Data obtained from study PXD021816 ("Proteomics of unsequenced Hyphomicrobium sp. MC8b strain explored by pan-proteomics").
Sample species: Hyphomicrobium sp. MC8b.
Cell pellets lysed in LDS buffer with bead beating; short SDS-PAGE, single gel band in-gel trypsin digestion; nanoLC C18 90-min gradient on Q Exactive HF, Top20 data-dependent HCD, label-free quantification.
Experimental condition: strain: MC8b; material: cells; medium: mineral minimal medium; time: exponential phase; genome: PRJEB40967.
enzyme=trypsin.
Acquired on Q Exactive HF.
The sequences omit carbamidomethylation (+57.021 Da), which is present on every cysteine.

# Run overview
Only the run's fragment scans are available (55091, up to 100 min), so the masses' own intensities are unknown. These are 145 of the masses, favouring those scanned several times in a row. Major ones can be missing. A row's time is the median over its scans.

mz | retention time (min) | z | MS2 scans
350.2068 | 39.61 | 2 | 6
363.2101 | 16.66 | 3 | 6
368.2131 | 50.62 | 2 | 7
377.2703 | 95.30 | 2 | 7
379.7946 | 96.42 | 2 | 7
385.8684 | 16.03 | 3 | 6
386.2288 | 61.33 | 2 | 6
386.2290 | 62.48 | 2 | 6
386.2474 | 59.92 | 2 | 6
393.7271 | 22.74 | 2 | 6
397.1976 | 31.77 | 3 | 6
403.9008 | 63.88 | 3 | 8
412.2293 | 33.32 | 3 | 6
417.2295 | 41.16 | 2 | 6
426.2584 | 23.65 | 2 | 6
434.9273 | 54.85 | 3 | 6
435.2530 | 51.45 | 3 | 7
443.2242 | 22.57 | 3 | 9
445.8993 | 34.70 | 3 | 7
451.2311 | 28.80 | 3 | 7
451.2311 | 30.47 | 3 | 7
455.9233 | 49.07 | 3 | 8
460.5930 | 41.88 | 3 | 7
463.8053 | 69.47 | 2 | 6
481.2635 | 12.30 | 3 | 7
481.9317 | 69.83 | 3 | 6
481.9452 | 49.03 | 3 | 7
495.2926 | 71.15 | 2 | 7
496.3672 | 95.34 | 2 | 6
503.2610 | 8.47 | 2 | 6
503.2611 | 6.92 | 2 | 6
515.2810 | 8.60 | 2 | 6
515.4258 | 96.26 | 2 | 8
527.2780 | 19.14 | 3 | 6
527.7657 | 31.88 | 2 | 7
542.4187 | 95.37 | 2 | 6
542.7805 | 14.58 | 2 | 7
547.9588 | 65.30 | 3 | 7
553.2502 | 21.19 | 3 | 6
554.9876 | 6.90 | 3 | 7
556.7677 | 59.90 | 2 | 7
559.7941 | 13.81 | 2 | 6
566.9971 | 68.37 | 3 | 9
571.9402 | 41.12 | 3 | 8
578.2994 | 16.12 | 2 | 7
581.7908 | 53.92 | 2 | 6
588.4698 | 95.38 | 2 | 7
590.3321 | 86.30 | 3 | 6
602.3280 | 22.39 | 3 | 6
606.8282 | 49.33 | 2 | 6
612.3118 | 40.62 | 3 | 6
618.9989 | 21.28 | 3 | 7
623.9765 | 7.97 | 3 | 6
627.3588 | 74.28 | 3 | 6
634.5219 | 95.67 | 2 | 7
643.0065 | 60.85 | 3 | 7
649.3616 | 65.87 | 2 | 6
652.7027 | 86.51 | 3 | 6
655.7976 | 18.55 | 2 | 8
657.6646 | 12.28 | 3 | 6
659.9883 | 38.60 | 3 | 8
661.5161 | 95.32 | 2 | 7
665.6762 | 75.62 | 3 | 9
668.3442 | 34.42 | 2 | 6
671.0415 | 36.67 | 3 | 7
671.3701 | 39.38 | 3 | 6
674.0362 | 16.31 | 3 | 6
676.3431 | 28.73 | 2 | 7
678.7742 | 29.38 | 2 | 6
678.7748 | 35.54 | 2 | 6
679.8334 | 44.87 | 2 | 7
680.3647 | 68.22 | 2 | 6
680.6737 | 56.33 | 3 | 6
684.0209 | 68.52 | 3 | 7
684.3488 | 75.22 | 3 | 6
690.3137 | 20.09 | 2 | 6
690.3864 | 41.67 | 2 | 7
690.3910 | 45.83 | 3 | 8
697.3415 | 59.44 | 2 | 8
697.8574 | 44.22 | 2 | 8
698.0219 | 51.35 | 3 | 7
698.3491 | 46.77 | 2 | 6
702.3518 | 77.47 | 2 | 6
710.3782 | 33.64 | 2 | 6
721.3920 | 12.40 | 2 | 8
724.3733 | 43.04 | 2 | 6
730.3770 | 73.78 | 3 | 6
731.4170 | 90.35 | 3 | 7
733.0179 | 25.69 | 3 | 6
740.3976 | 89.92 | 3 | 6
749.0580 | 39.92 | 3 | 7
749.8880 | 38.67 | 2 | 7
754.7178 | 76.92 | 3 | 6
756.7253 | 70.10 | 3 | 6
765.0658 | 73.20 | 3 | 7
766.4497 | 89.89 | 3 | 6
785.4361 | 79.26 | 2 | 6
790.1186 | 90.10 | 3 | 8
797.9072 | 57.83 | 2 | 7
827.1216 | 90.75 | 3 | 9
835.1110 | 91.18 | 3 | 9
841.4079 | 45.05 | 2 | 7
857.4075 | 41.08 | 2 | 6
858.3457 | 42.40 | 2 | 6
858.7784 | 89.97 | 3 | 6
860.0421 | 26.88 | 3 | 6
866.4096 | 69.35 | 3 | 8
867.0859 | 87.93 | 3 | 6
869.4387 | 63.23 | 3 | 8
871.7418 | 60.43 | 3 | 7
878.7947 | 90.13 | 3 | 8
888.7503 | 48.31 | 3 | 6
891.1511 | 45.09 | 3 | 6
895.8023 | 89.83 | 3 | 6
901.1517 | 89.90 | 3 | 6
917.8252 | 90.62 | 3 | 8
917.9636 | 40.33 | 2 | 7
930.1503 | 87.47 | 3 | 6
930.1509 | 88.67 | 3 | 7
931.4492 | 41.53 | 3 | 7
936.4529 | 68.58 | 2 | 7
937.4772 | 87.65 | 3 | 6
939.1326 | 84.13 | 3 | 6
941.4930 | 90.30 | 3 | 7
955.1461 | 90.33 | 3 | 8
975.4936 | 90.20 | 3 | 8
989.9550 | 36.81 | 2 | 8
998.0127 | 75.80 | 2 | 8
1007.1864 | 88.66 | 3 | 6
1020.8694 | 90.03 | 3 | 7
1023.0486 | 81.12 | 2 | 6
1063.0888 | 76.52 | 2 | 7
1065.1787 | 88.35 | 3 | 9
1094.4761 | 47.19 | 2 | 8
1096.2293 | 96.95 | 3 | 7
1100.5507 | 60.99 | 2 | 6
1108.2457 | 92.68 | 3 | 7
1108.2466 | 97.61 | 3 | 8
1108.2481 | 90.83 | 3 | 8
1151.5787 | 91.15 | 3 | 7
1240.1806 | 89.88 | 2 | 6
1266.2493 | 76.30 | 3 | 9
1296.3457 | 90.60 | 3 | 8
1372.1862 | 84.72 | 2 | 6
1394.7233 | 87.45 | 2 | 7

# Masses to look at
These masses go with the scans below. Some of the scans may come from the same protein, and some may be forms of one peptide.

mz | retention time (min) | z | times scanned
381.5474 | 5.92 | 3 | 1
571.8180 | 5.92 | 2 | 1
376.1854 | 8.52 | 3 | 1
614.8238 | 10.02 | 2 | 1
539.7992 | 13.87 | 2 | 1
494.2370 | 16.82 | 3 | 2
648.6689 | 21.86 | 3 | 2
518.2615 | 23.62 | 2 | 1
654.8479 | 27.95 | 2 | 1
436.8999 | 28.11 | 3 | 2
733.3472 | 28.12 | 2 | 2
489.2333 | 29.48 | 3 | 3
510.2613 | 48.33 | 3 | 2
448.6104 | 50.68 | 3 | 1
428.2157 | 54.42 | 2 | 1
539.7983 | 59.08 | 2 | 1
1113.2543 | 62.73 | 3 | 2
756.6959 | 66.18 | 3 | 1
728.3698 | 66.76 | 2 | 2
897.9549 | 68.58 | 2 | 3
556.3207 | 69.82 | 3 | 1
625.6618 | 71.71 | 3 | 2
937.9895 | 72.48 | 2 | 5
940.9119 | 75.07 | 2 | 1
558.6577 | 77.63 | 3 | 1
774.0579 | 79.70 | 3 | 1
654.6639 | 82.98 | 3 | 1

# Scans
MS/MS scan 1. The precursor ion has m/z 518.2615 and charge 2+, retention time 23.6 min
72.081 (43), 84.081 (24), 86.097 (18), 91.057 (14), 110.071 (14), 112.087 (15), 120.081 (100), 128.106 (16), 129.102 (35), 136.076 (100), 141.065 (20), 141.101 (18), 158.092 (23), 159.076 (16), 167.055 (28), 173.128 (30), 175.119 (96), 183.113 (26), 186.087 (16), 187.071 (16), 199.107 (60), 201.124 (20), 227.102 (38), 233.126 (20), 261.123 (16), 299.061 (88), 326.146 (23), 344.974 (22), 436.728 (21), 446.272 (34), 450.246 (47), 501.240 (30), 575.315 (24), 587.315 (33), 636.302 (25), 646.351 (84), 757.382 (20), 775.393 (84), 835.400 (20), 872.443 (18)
Assignments: 175.119 (y1), 446.272 (y4), 575.315 (y5), 646.351 (y6), 775.393 (y7), 872.443 (y8), 436.728 (y8^2+), 261.123 (b2), 158.092 (y1-17), 757.382 (y7-18), 233.126 (a2), 173.128 (internal-TV-28), 183.113 (internal-TV-18), 199.107 (internal-PE-28), 201.124 (internal-TV), 227.102 (internal-PE), 72.081 (imm(V)), 112.087 (imm(R-17)), 136.076 (imm(Y))
Peptide candidates:
  YPEAEATVR, 99%

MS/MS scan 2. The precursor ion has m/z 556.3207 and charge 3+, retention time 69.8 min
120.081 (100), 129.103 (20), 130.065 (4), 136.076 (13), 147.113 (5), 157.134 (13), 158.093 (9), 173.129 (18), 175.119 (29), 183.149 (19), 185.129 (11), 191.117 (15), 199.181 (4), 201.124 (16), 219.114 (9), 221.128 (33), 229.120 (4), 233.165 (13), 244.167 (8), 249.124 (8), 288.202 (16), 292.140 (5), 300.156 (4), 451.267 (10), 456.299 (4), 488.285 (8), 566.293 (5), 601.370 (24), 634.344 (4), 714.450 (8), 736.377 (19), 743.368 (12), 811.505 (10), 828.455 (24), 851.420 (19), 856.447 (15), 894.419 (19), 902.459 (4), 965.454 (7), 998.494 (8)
Assignments: 175.119 (y1), 288.202 (y2), 488.285 (y4), 601.370 (y5), 714.450 (y6), 811.505 (y7), 201.124 (b2), 743.368 (b7), 856.447 (b8), 158.093 (y1-17), 173.129 (a2), 244.167 (a3), 828.455 (a8), 300.156 (internal-EGL)
Peptide candidates:
  SIAEREGLPILAEIR, 99%

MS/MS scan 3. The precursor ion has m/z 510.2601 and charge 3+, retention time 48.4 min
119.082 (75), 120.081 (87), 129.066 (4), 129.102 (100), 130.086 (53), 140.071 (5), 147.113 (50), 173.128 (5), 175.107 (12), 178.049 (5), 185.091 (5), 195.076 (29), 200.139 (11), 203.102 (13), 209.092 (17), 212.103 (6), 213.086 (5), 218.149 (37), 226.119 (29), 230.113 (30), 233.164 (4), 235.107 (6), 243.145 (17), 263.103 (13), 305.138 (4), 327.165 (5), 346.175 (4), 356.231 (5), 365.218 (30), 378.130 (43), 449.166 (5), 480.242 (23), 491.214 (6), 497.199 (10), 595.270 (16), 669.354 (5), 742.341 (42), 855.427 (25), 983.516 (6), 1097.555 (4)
Assignments: 147.113 (y1), 218.149 (y2), 365.218 (y3), 480.242 (y4), 595.270 (y5), 742.341 (y6), 855.427 (y7), 983.516 (y8), 1097.555 (y9), 230.113 (b2), 129.102 (y1-18), 130.086 (y1-17), 200.139 (y2-18), 212.103 (b2-18), 213.086 (b2-17), 175.107 (internal-TT-28), 185.091 (internal-TT-18), 203.102 (internal-TT), 235.107 (internal-FD-28), 243.145 (internal-NK), 263.103 (internal-FD), 356.231 (internal-NKL), 378.130 (internal-FDD), 449.166 (internal-DDFA), 491.214 (internal-LFDD), 120.081 (imm(F))
Peptide candidates:
  TQTTNKLFDDFAK, 99%

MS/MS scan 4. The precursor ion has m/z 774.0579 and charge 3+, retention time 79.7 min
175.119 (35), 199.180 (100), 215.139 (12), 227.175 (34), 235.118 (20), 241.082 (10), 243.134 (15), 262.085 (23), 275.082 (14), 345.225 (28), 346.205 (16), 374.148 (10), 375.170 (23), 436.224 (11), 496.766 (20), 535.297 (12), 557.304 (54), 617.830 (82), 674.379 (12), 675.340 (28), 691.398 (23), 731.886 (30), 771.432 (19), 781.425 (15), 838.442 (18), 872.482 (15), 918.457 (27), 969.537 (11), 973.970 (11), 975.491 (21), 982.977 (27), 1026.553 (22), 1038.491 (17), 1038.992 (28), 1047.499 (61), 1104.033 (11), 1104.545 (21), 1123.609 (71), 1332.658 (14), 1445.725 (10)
Assignments: -
Peptide candidates: none found

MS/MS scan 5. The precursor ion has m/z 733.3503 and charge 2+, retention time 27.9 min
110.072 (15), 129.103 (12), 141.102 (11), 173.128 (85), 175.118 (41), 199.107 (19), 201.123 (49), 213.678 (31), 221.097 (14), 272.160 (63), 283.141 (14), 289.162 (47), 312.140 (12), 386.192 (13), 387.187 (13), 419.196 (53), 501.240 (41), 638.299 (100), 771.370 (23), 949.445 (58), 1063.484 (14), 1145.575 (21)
Assignments: 175.118 (y1), 289.162 (y3), 501.240 (y5), 638.299 (y6), 949.445 (y9), 1063.484 (y10), 201.123 (b2), 272.160 (b3), 173.128 (a2), 110.072 (imm(H))
Peptide candidates:
  SIAMNPVDHPN[+0.9840]GGR, 99%

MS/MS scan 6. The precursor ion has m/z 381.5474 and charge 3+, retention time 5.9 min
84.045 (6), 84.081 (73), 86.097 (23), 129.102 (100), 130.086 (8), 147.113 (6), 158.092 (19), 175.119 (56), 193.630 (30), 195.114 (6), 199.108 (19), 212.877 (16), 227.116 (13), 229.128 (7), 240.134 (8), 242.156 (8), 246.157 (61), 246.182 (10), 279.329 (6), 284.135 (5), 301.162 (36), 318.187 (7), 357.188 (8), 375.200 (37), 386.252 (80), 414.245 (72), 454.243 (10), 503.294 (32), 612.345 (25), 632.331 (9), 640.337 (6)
Assignments: 175.119 (y1), 246.157 (y2), 375.200 (y3), 503.294 (y4), 632.331 (y5), 301.162 (b3), 414.245 (b4), 640.337 (b6), 158.092 (y1-17), 229.128 (y2-17), 357.188 (y3-18), 227.116 (b2-17), 284.135 (b3-17), 386.252 (a4), 612.345 (a6), 84.045 (imm(E-18)), 84.081 (imm(K-17)), 86.097 (imm(L/I))
Peptide candidates:
  SRGIPEKEAR, 99%

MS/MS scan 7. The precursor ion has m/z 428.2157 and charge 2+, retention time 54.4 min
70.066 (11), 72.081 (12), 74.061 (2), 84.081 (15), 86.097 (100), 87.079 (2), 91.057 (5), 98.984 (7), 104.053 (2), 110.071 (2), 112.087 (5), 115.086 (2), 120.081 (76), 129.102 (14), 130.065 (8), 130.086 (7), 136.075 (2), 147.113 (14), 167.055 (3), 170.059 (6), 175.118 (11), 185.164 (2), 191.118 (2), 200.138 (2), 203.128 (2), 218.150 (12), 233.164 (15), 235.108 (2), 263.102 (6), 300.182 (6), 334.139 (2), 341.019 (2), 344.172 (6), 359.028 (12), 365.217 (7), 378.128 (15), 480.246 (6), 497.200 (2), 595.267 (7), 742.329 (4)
Against scan 3, the neutral mass is about 673.34 Da lighter. Shared peaks include scan 3's y1, y2, y3, y4, y5 and y6.
Assignments: 147.113 (y1), 218.150 (y2), 365.217 (y3), 480.246 (y4), 595.267 (y5), 742.329 (y6), 129.102 (y1-18), 130.086 (y1-17), 200.138 (y2-18), 233.164 (a2), 235.108 (internal-FD-28), 263.102 (internal-FD), 334.139 (internal-DFA), 378.128 (internal-FDD), 84.081 (imm(K-17)), 86.097 (imm(L/I)), 120.081 (imm(F))
Peptide candidates:
  LFDDFAK, 99%

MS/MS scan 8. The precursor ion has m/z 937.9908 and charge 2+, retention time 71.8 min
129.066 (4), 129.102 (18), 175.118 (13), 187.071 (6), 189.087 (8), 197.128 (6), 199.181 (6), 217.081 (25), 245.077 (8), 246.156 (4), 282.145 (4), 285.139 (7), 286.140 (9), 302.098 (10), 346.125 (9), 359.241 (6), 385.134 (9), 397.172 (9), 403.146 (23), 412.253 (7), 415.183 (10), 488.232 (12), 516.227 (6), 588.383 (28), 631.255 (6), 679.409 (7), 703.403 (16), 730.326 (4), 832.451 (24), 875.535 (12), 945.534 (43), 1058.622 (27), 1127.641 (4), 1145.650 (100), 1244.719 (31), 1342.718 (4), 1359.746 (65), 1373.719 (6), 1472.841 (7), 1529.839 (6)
Assignments: 175.118 (y1), 246.156 (y2), 359.241 (y3), 1244.719 (y11), 1359.746 (y12), 1472.841 (y13), 1529.839 (y14), 217.081 (b2), 346.125 (b3), 403.146 (b4), 516.227 (b5), 631.255 (b6), 1342.718 (y12-17), 385.134 (b4-18), 189.087 (a2), 488.232 (a5), 286.140 (internal-GID), 302.098 (internal-DEG), 415.183 (internal-DEGI)
Peptide candidates:
  TDEGIDISLLEDSKLAR, 98%

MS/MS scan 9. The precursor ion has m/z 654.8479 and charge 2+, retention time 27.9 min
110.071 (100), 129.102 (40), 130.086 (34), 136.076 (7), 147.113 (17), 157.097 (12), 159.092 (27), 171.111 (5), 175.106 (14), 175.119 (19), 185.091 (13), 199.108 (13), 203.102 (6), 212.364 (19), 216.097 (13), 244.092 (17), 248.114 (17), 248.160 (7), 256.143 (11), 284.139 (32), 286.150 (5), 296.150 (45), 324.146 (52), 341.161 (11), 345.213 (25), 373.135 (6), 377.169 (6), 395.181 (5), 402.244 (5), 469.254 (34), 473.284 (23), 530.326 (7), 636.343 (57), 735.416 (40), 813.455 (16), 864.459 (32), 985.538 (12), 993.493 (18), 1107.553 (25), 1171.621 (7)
Assignments: 147.113 (y1), 248.160 (y2), 345.213 (y3), 530.326 (y5), 813.455 (y7), 985.538 (y9), 1171.621 (y10), 324.146 (b2), 395.181 (b3), 129.102 (y1-18), 130.086 (y1-17), 377.169 (b3-18), 296.150 (a2), 171.111 (internal-TP-28), 199.108 (internal-TP), 256.143 (internal-PW-28), 284.139 (internal-PW), 341.161 (internal-PWG), 469.254 (internal-PWGK), 110.071 (imm(H)), 159.092 (imm(W))
Peptide candidates:
  HWATPWGKPTK, 99%
Further peaks fit a co-eluting peptide: TTNEEVYAVQR [z=2] - 175.119 (y1), 203.102 (b2), 402.244 (y3), 473.284 (y4), 636.343 (y5), 735.416 (y6), 864.459 (y7), 993.493 (y8)

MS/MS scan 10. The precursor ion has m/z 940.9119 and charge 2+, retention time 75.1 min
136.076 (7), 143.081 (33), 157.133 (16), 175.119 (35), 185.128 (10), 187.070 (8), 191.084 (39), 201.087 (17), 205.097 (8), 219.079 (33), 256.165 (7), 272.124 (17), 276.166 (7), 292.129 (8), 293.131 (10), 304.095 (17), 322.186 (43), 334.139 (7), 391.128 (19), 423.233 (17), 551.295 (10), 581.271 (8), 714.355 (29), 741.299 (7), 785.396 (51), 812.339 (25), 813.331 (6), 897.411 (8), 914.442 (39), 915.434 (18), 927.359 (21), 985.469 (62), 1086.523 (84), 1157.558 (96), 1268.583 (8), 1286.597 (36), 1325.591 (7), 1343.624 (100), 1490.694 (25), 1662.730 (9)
Assignments: 175.119 (y1), 276.166 (y2), 423.233 (y3), 551.295 (y4), 714.355 (y5), 785.396 (y6), 914.442 (y7), 985.469 (y8), 1086.523 (y9), 1157.558 (y10), 1286.597 (y11), 1343.624 (y12), 1490.694 (y13), 1662.730 (y15), 219.079 (b2), 391.128 (b4), 1268.583 (y11-18), 1325.591 (y12-18), 191.084 (a2), 187.070 (internal-GE), 201.087 (internal-EA), 205.097 (internal-FG), 272.124 (internal-AEA), 292.129 (internal-YQ), 304.095 (internal-MGD), 334.139 (internal-FGE), 136.076 (imm(Y))
Peptide candidates:
  SMGDFGEATAEAYQFTR, 99%

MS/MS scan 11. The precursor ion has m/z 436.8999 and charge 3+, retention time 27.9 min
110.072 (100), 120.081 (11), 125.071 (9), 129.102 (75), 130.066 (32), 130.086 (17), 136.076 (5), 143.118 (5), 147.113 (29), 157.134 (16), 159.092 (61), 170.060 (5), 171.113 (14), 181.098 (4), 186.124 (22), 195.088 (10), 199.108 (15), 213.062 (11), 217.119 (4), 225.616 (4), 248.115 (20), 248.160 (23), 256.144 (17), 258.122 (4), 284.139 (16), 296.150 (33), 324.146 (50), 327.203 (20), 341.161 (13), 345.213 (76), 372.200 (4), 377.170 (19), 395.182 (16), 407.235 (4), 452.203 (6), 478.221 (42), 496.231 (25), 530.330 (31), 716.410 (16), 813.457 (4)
The same neutral mass as scan 9, in a different charge state and at about the same time. Recurring here: scan 9's b2, b3, y1, y2, y3, y5 and y7.
Assignments: 147.113 (y1), 248.160 (y2), 345.213 (y3), 530.330 (y5), 716.410 (y6), 813.457 (y7), 407.235 (y7^2+), 324.146 (b2), 395.182 (b3), 496.231 (b4), 129.102 (y1-18), 130.086 (y1-17), 327.203 (y3-18), 377.170 (b3-18), 478.221 (b4-18), 296.150 (a2), 171.113 (internal-TP-28), 181.098 (internal-TP-18), 186.124 (internal-GK), 199.108 (internal-TP), 256.144 (internal-PW-28), 258.122 (internal-WA), 284.139 (internal-PW), 341.161 (internal-PWG), 372.200 (internal-WGK), 110.072 (imm(H)), 159.092 (imm(W))
Peptide candidates:
  HWATPWGKPTK, 99%

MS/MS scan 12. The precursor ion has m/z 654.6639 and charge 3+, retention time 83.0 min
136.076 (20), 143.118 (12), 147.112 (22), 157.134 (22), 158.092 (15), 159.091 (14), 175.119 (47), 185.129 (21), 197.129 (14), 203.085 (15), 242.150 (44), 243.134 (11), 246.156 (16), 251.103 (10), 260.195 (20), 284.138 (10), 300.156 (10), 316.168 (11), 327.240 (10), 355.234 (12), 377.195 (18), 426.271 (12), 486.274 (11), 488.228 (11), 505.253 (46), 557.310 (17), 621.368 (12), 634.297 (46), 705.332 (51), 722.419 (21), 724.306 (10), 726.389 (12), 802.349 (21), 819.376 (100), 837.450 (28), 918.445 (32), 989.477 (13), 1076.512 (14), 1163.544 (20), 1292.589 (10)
Assignments: 175.119 (y1), 246.156 (y2), 377.195 (y3), 505.253 (y4), 634.297 (y5), 705.332 (y6), 819.376 (y7), 918.445 (y8), 989.477 (y9), 1076.512 (y10), 1163.544 (y11), 1292.589 (y12), 242.150 (b3), 355.234 (b4), 486.274 (b5), 557.310 (b6), 158.092 (y1-17), 488.228 (y4-17), 802.349 (y7-17), 327.240 (a4), 157.134 (internal-AL-28), 185.129 (internal-AL), 203.085 (internal-MA), 243.134 (internal-LE), 316.168 (internal-LMA)
Peptide candidates:
  AGLLMALESSAVNAEQMAR, 99%

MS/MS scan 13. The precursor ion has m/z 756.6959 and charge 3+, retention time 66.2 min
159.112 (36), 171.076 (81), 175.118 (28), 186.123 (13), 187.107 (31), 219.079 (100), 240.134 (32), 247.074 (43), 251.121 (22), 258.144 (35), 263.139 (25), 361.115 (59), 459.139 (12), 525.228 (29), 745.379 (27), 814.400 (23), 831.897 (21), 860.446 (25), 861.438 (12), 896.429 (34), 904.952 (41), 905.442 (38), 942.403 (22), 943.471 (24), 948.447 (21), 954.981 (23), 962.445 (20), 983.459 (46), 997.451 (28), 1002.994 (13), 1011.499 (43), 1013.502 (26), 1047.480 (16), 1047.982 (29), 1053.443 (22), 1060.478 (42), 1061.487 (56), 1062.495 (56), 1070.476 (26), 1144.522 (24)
Assignments: 904.952 (y15^2+), 1011.499 (y17^2+), 247.074 (b2), 361.115 (b3), 1060.478 (b9), 831.897 (b14^2+), 896.429 (b15^2+), 997.451 (b17^2+), 1061.487 (b18^2+), 258.144 (y2-17), 745.379 (y6-17), 1002.994 (y17-17^2+), 219.079 (a2)
Peptide candidates:
  DMNVVTREDFEAVREMAQK, 90%

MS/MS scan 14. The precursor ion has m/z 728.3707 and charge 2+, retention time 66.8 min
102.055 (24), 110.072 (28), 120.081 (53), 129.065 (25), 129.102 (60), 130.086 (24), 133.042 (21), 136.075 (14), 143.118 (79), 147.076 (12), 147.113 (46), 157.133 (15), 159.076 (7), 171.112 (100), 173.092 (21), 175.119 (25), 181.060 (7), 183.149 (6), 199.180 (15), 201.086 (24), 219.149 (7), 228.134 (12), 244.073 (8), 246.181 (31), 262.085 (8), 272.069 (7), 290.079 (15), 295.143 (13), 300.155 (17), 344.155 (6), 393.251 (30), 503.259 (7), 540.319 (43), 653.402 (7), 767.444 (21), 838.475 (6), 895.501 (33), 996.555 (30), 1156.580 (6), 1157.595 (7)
Assignments: 147.113 (y1), 246.181 (y2), 393.251 (y3), 540.319 (y4), 653.402 (y5), 767.444 (y6), 838.475 (y7), 895.501 (y8), 996.555 (y9), 1156.580 (y10), 171.112 (b2), 300.155 (b3), 129.102 (y1-18), 130.086 (y1-17), 143.118 (a2), 129.065 (internal-GA), 159.076 (internal-TG), 173.092 (internal-AE-28), 201.086 (internal-AE), 228.134 (internal-NI), 244.073 (internal-CT-18), 262.085 (internal-CT), 272.069 (internal-EC-18), 290.079 (internal-EC), 295.143 (internal-FF), 344.155 (internal-TGAN), 102.055 (imm(E)), 120.081 (imm(F)), 133.042 (imm(C(cam)))
Peptide candidates:
  VAECTGANIFFVK, 99%

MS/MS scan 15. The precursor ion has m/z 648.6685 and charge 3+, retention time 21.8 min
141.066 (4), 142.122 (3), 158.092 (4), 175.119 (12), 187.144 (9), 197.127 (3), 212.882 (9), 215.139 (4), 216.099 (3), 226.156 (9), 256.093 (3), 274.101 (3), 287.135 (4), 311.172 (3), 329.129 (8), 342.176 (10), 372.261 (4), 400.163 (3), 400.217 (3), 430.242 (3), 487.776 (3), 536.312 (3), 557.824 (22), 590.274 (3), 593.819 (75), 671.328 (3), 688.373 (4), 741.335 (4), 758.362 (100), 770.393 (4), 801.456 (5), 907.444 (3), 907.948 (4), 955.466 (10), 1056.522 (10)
Assignments: 175.119 (y1), 430.242 (y4), 590.274 (y5), 758.362 (y7), 215.139 (b2), 400.217 (b4), 487.776 (b8^2+), 536.312 (b9^2+), 593.819 (b10^2+), 158.092 (y1-17), 342.176 (y3-17), 741.335 (y7-17), 907.444 (y16-17^2+), 197.127 (b2-18), 311.172 (b3-18), 187.144 (a2), 216.099 (internal-TN), 287.135 (internal-TNA), 329.129 (internal-PAC), 400.163 (internal-PACA), 907.948 (y16-17^2+ isotope)
Peptide candidates:
  ITNAVYRRPDPACAPSR, 99%

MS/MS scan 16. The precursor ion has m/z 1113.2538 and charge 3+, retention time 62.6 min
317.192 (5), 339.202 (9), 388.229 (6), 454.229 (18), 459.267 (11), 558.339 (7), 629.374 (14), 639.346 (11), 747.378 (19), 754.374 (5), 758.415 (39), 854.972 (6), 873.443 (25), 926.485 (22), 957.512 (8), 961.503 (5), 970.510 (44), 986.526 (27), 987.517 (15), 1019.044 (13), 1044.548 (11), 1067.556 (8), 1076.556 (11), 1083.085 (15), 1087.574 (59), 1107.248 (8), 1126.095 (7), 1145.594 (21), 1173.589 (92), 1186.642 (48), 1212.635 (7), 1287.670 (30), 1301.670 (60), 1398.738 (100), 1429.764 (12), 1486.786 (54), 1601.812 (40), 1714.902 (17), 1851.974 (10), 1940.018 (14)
Assignments: -
Peptide candidates: no peptide assigned

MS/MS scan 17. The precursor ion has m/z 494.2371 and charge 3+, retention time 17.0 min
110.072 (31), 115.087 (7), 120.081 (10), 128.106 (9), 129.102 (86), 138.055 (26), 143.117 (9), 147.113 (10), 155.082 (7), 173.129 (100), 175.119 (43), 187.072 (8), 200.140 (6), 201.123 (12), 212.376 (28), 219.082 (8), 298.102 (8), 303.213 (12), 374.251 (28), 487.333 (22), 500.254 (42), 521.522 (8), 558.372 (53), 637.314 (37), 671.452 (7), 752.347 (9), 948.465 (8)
Assignments: 175.119 (y1), 500.254 (y5), 637.314 (y6), 752.347 (y7), 948.465 (y9), 201.123 (b2), 173.129 (a2), 219.082 (internal-AM[+15.9949]), 110.072 (imm(H))
Peptide candidates:
  SIAM[+15.9949]NPVDHPNGGR, 90%
Further peaks fit a co-eluting peptide: EGEIAIAKR [z=2] - 187.072 (b2), 303.213 (y2), 374.251 (y3), 487.333 (y4), 558.372 (y5), 671.452 (y6)

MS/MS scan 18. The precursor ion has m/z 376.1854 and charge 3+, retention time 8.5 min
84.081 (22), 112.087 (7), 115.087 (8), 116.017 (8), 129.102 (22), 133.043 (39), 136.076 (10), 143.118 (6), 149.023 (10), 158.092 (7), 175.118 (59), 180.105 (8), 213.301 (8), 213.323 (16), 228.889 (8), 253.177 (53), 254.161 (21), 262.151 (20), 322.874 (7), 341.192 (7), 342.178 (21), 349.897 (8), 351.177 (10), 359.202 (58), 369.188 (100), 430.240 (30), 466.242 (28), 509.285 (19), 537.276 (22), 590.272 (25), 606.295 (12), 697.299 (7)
Compared with scan 15, this peptide measures about 817.45 Da lighter. The peaks in common include scan 15's y1, y4 and y5.
Assignments: 175.118 (y1), 262.151 (y2), 359.202 (y3), 180.105 (y3^2+), 430.240 (y4), 590.272 (y5), 254.161 (b2), 369.188 (b3), 466.242 (b4), 537.276 (b5), 697.299 (b6), 158.092 (y1-17), 342.178 (y3-17), 351.177 (b3-18), 341.192 (a3), 509.285 (a5), 112.087 (imm(R-17)), 133.043 (imm(C(cam)))
Peptide candidates:
  RPDPACAPSR, 99%

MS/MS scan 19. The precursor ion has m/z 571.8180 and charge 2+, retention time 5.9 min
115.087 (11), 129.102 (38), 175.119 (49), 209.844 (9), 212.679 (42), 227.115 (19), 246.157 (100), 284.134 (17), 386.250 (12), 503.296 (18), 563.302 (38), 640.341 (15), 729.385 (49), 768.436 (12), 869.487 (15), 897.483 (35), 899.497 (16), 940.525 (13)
The same neutral mass as scan 6, in a different charge state and at about the same time. Recurring here: that scan's b6, y1, y2 and y4.
Assignments: 175.119 (y1), 246.157 (y2), 503.296 (y4), 729.385 (y6), 899.497 (y8), 640.341 (b6), 768.436 (b7), 897.483 (b8), 227.115 (b2-17), 284.134 (b3-17), 869.487 (a8), 563.302 (p-17^2+)
Peptide candidates:
  SRGIPEKEAR, 99%

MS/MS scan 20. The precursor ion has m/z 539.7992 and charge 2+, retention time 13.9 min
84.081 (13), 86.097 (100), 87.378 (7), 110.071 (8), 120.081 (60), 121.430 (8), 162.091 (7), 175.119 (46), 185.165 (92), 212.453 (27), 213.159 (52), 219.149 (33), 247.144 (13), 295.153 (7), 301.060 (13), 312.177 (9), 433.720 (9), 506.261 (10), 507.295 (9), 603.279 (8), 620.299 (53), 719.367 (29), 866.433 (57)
Assignments: 175.119 (y1), 312.177 (y2), 506.261 (y4), 620.299 (y5), 719.367 (y6), 866.433 (y7), 433.720 (y7^2+), 213.159 (b2), 295.153 (y2-17), 603.279 (y5-17), 185.165 (a2), 219.149 (internal-VF-28), 247.144 (internal-VF), 86.097 (imm(L/I)), 110.071 (imm(H)), 120.081 (imm(F))
Peptide candidates:
  IVFVNGHHR, 99%

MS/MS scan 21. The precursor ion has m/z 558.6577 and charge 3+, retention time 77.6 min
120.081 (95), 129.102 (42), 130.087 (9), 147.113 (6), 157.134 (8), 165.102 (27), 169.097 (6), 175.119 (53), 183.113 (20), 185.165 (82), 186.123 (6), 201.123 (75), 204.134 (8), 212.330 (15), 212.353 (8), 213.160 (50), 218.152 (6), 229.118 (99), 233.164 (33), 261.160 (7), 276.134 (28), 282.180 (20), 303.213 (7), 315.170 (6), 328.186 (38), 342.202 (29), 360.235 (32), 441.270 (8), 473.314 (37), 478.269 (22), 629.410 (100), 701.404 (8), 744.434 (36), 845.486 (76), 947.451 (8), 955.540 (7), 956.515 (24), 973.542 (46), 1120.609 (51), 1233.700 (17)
Assignments: -
Peptide candidates: unknown

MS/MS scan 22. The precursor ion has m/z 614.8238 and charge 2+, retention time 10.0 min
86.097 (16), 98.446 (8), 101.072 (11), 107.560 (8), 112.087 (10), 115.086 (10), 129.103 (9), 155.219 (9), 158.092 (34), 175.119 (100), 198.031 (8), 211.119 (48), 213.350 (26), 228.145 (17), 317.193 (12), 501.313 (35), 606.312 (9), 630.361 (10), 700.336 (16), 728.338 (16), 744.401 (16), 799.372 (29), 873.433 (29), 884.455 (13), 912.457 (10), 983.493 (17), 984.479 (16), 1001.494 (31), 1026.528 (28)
Assignments: 175.119 (y1), 317.193 (y3), 501.313 (y5), 630.361 (y6), 744.401 (y7), 873.433 (y8), 1001.494 (y9), 228.145 (b2), 728.338 (b6), 799.372 (b7), 912.457 (b8), 983.493 (b9), 158.092 (y1-17), 984.479 (y9-17), 211.119 (b2-17), 700.336 (a6), 884.455 (a8), 606.312 (p-17^2+), 86.097 (imm(L/I)), 101.072 (imm(Q)), 112.087 (imm(R-17))
Peptide candidates:
  ARQENEALAAR, 99%

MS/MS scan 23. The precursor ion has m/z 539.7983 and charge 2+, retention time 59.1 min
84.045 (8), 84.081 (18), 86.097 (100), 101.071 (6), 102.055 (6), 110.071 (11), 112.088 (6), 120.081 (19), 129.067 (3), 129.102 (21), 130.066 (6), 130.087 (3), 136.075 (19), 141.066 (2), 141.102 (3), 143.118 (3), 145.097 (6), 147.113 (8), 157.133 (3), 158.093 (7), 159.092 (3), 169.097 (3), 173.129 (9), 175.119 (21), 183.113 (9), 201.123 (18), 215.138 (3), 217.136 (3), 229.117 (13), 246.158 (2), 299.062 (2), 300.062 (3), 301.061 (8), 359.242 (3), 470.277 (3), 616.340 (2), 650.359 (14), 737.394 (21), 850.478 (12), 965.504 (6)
Assignments: 175.119 (y1), 246.158 (y2), 359.242 (y3), 650.359 (y6), 737.394 (y7), 850.478 (y8), 965.504 (y9), 229.117 (b2), 158.093 (y1-17), 201.123 (a2), 101.071 (internal-GA-28), 129.067 (internal-GA), 86.097 (imm(L/I)), 112.088 (imm(R-17)), 136.075 (imm(Y))
Peptide candidates:
  LDLSGAYLAR, 99%

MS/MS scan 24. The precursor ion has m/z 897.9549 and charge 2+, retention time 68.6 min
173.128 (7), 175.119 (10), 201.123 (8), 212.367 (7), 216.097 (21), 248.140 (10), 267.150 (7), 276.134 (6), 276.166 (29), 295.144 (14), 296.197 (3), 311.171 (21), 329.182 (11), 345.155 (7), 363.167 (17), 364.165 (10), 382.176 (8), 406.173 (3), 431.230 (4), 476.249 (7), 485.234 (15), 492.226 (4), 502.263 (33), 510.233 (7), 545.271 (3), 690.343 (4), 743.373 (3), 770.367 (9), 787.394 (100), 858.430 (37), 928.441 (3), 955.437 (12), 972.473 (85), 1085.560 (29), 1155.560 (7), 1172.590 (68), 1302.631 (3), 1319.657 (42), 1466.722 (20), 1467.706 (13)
Assignments: -
Peptide candidates: no peptide assigned

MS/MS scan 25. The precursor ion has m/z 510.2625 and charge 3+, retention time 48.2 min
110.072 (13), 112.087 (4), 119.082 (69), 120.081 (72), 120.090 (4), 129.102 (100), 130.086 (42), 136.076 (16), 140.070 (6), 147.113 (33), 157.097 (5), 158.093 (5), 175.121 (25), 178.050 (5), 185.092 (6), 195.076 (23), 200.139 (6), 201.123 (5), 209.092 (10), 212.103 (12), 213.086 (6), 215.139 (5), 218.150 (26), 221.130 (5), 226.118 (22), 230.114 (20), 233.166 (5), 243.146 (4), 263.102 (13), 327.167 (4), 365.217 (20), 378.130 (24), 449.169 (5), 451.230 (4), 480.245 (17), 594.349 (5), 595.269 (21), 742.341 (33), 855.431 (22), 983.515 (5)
The same precursor as scan 3 and at about the same time. Shared peaks include that scan's y1, y2, y3, y4, y5, y6, y7 and y8.
Assignments: 147.113 (y1), 218.150 (y2), 365.217 (y3), 480.245 (y4), 595.269 (y5), 742.341 (y6), 855.431 (y7), 983.515 (y8), 230.114 (b2), 129.102 (y1-18), 130.086 (y1-17), 200.139 (y2-18), 201.123 (y2-17), 212.103 (b2-18), 213.086 (b2-17), 243.146 (internal-NK), 263.102 (internal-FD), 378.130 (internal-FDD), 449.169 (internal-DDFA), 120.081 (imm(F))
Peptide candidates:
  TQTTNKLFDDFAK, 90%

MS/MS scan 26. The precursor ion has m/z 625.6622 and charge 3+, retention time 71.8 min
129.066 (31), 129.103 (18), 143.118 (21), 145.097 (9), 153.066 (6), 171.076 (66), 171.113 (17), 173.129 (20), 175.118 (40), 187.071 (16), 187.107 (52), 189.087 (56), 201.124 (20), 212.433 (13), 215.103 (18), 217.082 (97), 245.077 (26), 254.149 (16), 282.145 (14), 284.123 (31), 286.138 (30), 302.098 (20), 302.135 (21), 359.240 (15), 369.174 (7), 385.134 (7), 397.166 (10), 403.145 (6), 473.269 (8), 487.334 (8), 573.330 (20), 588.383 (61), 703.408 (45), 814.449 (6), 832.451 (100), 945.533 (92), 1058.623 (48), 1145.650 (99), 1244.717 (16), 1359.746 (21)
Same neutral mass as scan 8, at another charge and at about the same time. The peaks in common include that scan's b2, b4, y1, y3, y11 and y12.
Assignments: 175.118 (y1), 359.240 (y3), 487.334 (y4), 1244.717 (y11), 1359.746 (y12), 217.082 (b2), 403.145 (b4), 385.134 (b4-18), 189.087 (a2), 286.138 (internal-GID), 302.098 (internal-DEG)
Peptide candidates:
  TDEGIDISLLEDSKLAR, 90%

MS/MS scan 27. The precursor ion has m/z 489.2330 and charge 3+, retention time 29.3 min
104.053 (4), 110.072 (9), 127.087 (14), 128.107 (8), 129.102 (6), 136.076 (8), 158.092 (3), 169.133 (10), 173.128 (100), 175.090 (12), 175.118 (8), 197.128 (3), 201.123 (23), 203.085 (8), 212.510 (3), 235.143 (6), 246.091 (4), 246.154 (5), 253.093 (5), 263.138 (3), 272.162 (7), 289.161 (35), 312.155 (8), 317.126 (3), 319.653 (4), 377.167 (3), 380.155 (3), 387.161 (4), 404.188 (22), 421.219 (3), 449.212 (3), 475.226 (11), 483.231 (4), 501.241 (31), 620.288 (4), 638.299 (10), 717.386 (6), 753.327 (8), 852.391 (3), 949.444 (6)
The same neutral mass as scan 5, at another charge. The peaks in common include scan 5's b2, b3, y1, y3, y5, y6 and y9.
Assignments: 175.118 (y1), 289.161 (y3), 404.188 (y4), 501.241 (y5), 638.299 (y6), 319.653 (y6^2+), 753.327 (y7), 377.167 (y7^2+), 852.391 (y8), 949.444 (y9), 475.226 (y9^2+), 201.123 (b2), 272.162 (b3), 483.231 (b9^2+), 158.092 (y1-17), 387.161 (y4-17), 173.128 (a2), 169.133 (internal-PV-28), 175.090 (internal-AM-28), 197.128 (internal-PV), 203.085 (internal-AM), 246.091 (internal-MN), 253.093 (internal-DH), 312.155 (internal-PVD), 317.126 (internal-AMN), 449.212 (internal-PVDH), 104.053 (imm(M)), 110.072 (imm(H))
Peptide candidates:
  SIAMNPVDHPN[+0.9840]GGR, 99%

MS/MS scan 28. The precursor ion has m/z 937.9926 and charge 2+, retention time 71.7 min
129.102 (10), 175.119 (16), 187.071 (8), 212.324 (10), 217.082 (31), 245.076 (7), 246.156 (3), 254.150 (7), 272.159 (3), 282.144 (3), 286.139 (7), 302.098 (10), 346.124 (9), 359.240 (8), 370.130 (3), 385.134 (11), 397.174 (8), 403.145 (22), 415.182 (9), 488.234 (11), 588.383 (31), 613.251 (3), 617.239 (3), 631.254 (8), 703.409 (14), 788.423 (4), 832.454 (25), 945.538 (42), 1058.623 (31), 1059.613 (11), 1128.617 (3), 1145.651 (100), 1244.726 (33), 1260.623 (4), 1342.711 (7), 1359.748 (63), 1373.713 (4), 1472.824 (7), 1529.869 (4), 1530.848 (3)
The same precursor as scan 8 and at about the same time. Shared peaks include scan 8's b4, b6, y1, y2, y3, y11, y12 and y13.
Assignments: 175.119 (y1), 246.156 (y2), 359.240 (y3), 1244.726 (y11), 1359.748 (y12), 1472.824 (y13), 217.082 (b2), 346.124 (b3), 403.145 (b4), 631.254 (b6), 1342.711 (y12-17), 385.134 (b4-18), 613.251 (b6-18), 286.139 (internal-GID), 302.098 (internal-DEG), 415.182 (internal-DEGI)
Peptide candidates:
  TDEGIDISLLEDSKLAR, 95%

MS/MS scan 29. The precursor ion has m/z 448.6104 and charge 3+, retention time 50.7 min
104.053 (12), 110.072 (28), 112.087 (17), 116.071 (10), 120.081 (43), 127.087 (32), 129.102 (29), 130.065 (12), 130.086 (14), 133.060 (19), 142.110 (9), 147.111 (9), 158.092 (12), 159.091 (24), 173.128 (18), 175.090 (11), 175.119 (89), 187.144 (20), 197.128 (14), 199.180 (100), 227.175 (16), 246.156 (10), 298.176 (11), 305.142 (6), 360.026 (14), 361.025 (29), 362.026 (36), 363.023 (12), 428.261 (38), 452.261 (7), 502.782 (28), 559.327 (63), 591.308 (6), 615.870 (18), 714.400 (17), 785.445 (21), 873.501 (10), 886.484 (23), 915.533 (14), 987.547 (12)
Assignments: -
Peptide candidates: no peptide assigned

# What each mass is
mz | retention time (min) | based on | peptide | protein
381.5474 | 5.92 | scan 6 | SRGIPEKEAR | Iron-regulated ABC transporter permease protein SufD (A0A1I7N0M5)
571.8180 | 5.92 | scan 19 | SRGIPEKEAR | Iron-regulated ABC transporter permease protein SufD (A0A1I7N0M5)
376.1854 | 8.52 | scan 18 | RPDPACAPSR | ilvE
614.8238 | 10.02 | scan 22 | ARQENEALAAR | a variant or close relative of Pyrroline-5-carboxylate reductase (N0BFK6)
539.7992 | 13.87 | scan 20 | IVFVNGHHR | Iron-regulated ABC transporter permease protein SufD (A0A1I7N0M5)
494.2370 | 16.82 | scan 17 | SIAM[+15.9949]NPVDHPNGGR | rplB
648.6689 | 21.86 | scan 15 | ITNAVYRRPDPACAPSR | ilvE
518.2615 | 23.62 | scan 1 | YPEAEATVR | -
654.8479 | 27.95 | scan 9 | HWATPWGKPTK | rplB
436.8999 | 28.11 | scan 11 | HWATPWGKPTK | rplB
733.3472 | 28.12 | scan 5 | SIAMNPVDHPN[+0.9840]GGR | rplB
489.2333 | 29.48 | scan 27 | SIAMNPVDHPN[+0.9840]GGR | rplB
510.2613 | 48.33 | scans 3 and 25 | TQTTNKLFDDFAK | Pyrroline-5-carboxylate reductase (N0BFK6)
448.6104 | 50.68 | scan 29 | no label | -
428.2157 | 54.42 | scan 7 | LFDDFAK | Pyrroline-5-carboxylate reductase (N0BFK6)
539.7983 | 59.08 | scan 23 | LDLSGAYLAR | Iron-regulated ABC transporter permease protein SufD (A0A1I7N0M5)
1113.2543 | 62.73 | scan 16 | no label | -
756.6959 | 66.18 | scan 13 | DMNVVTREDFEAVREMAQK | Pyrroline-5-carboxylate reductase (N0BFK6)
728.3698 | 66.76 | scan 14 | VAECTGANIFFVK | ilvE
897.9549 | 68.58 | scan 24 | no label | -
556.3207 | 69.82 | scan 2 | SIAEREGLPILAEIR | Beta-ketothiolase (A0A1I7NR35)
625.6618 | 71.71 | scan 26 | TDEGIDISLLEDSKLAR | -
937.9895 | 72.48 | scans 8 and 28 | TDEGIDISLLEDSKLAR | -
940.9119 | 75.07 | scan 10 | SMGDFGEATAEAYQFTR | Beta-ketothiolase (A0A1I7NR35)
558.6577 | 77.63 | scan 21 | no label | -
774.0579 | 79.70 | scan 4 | no label | -
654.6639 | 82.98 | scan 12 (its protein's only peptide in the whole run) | AGLLMALESSAVNAEQMAR | Predicted Zn-dependent peptidase (A0A1I7NQC7) (rests on one peptide)

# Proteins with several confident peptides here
- Scans 2 and 10: 2 peptides of Beta-ketothiolase (SAMN04488557_3008, A0A1I7NR35, Hyphomicrobium facile). These scans cover residues 159-175 and 264-278 of its 396 residues.
- Scans 3, 7, 13, 22 and 25: 4 peptides of Pyrroline-5-carboxylate reductase (HYPDE_36118, N0BFK6, Hyphomicrobium denitrificans) or of its close relatives.
- Scans 5, 9, 11, 17 and 27: 2 peptides of Large ribosomal subunit protein uL2 (rplB, A0A1I7ND60, Hyphomicrobium facile). These scans cover residues 222-235 and 241-251 of its 274 residues.
- Scans 6, 19, 20 and 23: 3 peptides of Iron-regulated ABC transporter permease protein SufD (SAMN04488557_0946, A0A1I7N0M5, Hyphomicrobium facile). These scans cover residues 98-106, 289-298 and 398-407 of its 445 residues.
- Scans 14, 15 and 18: 3 peptides of Branched-chain-amino-acid aminotransferase (ilvE, A0A1I7MYP2, Hyphomicrobium facile). These scans cover residues 142-158 and 192-204 of its 298 residues.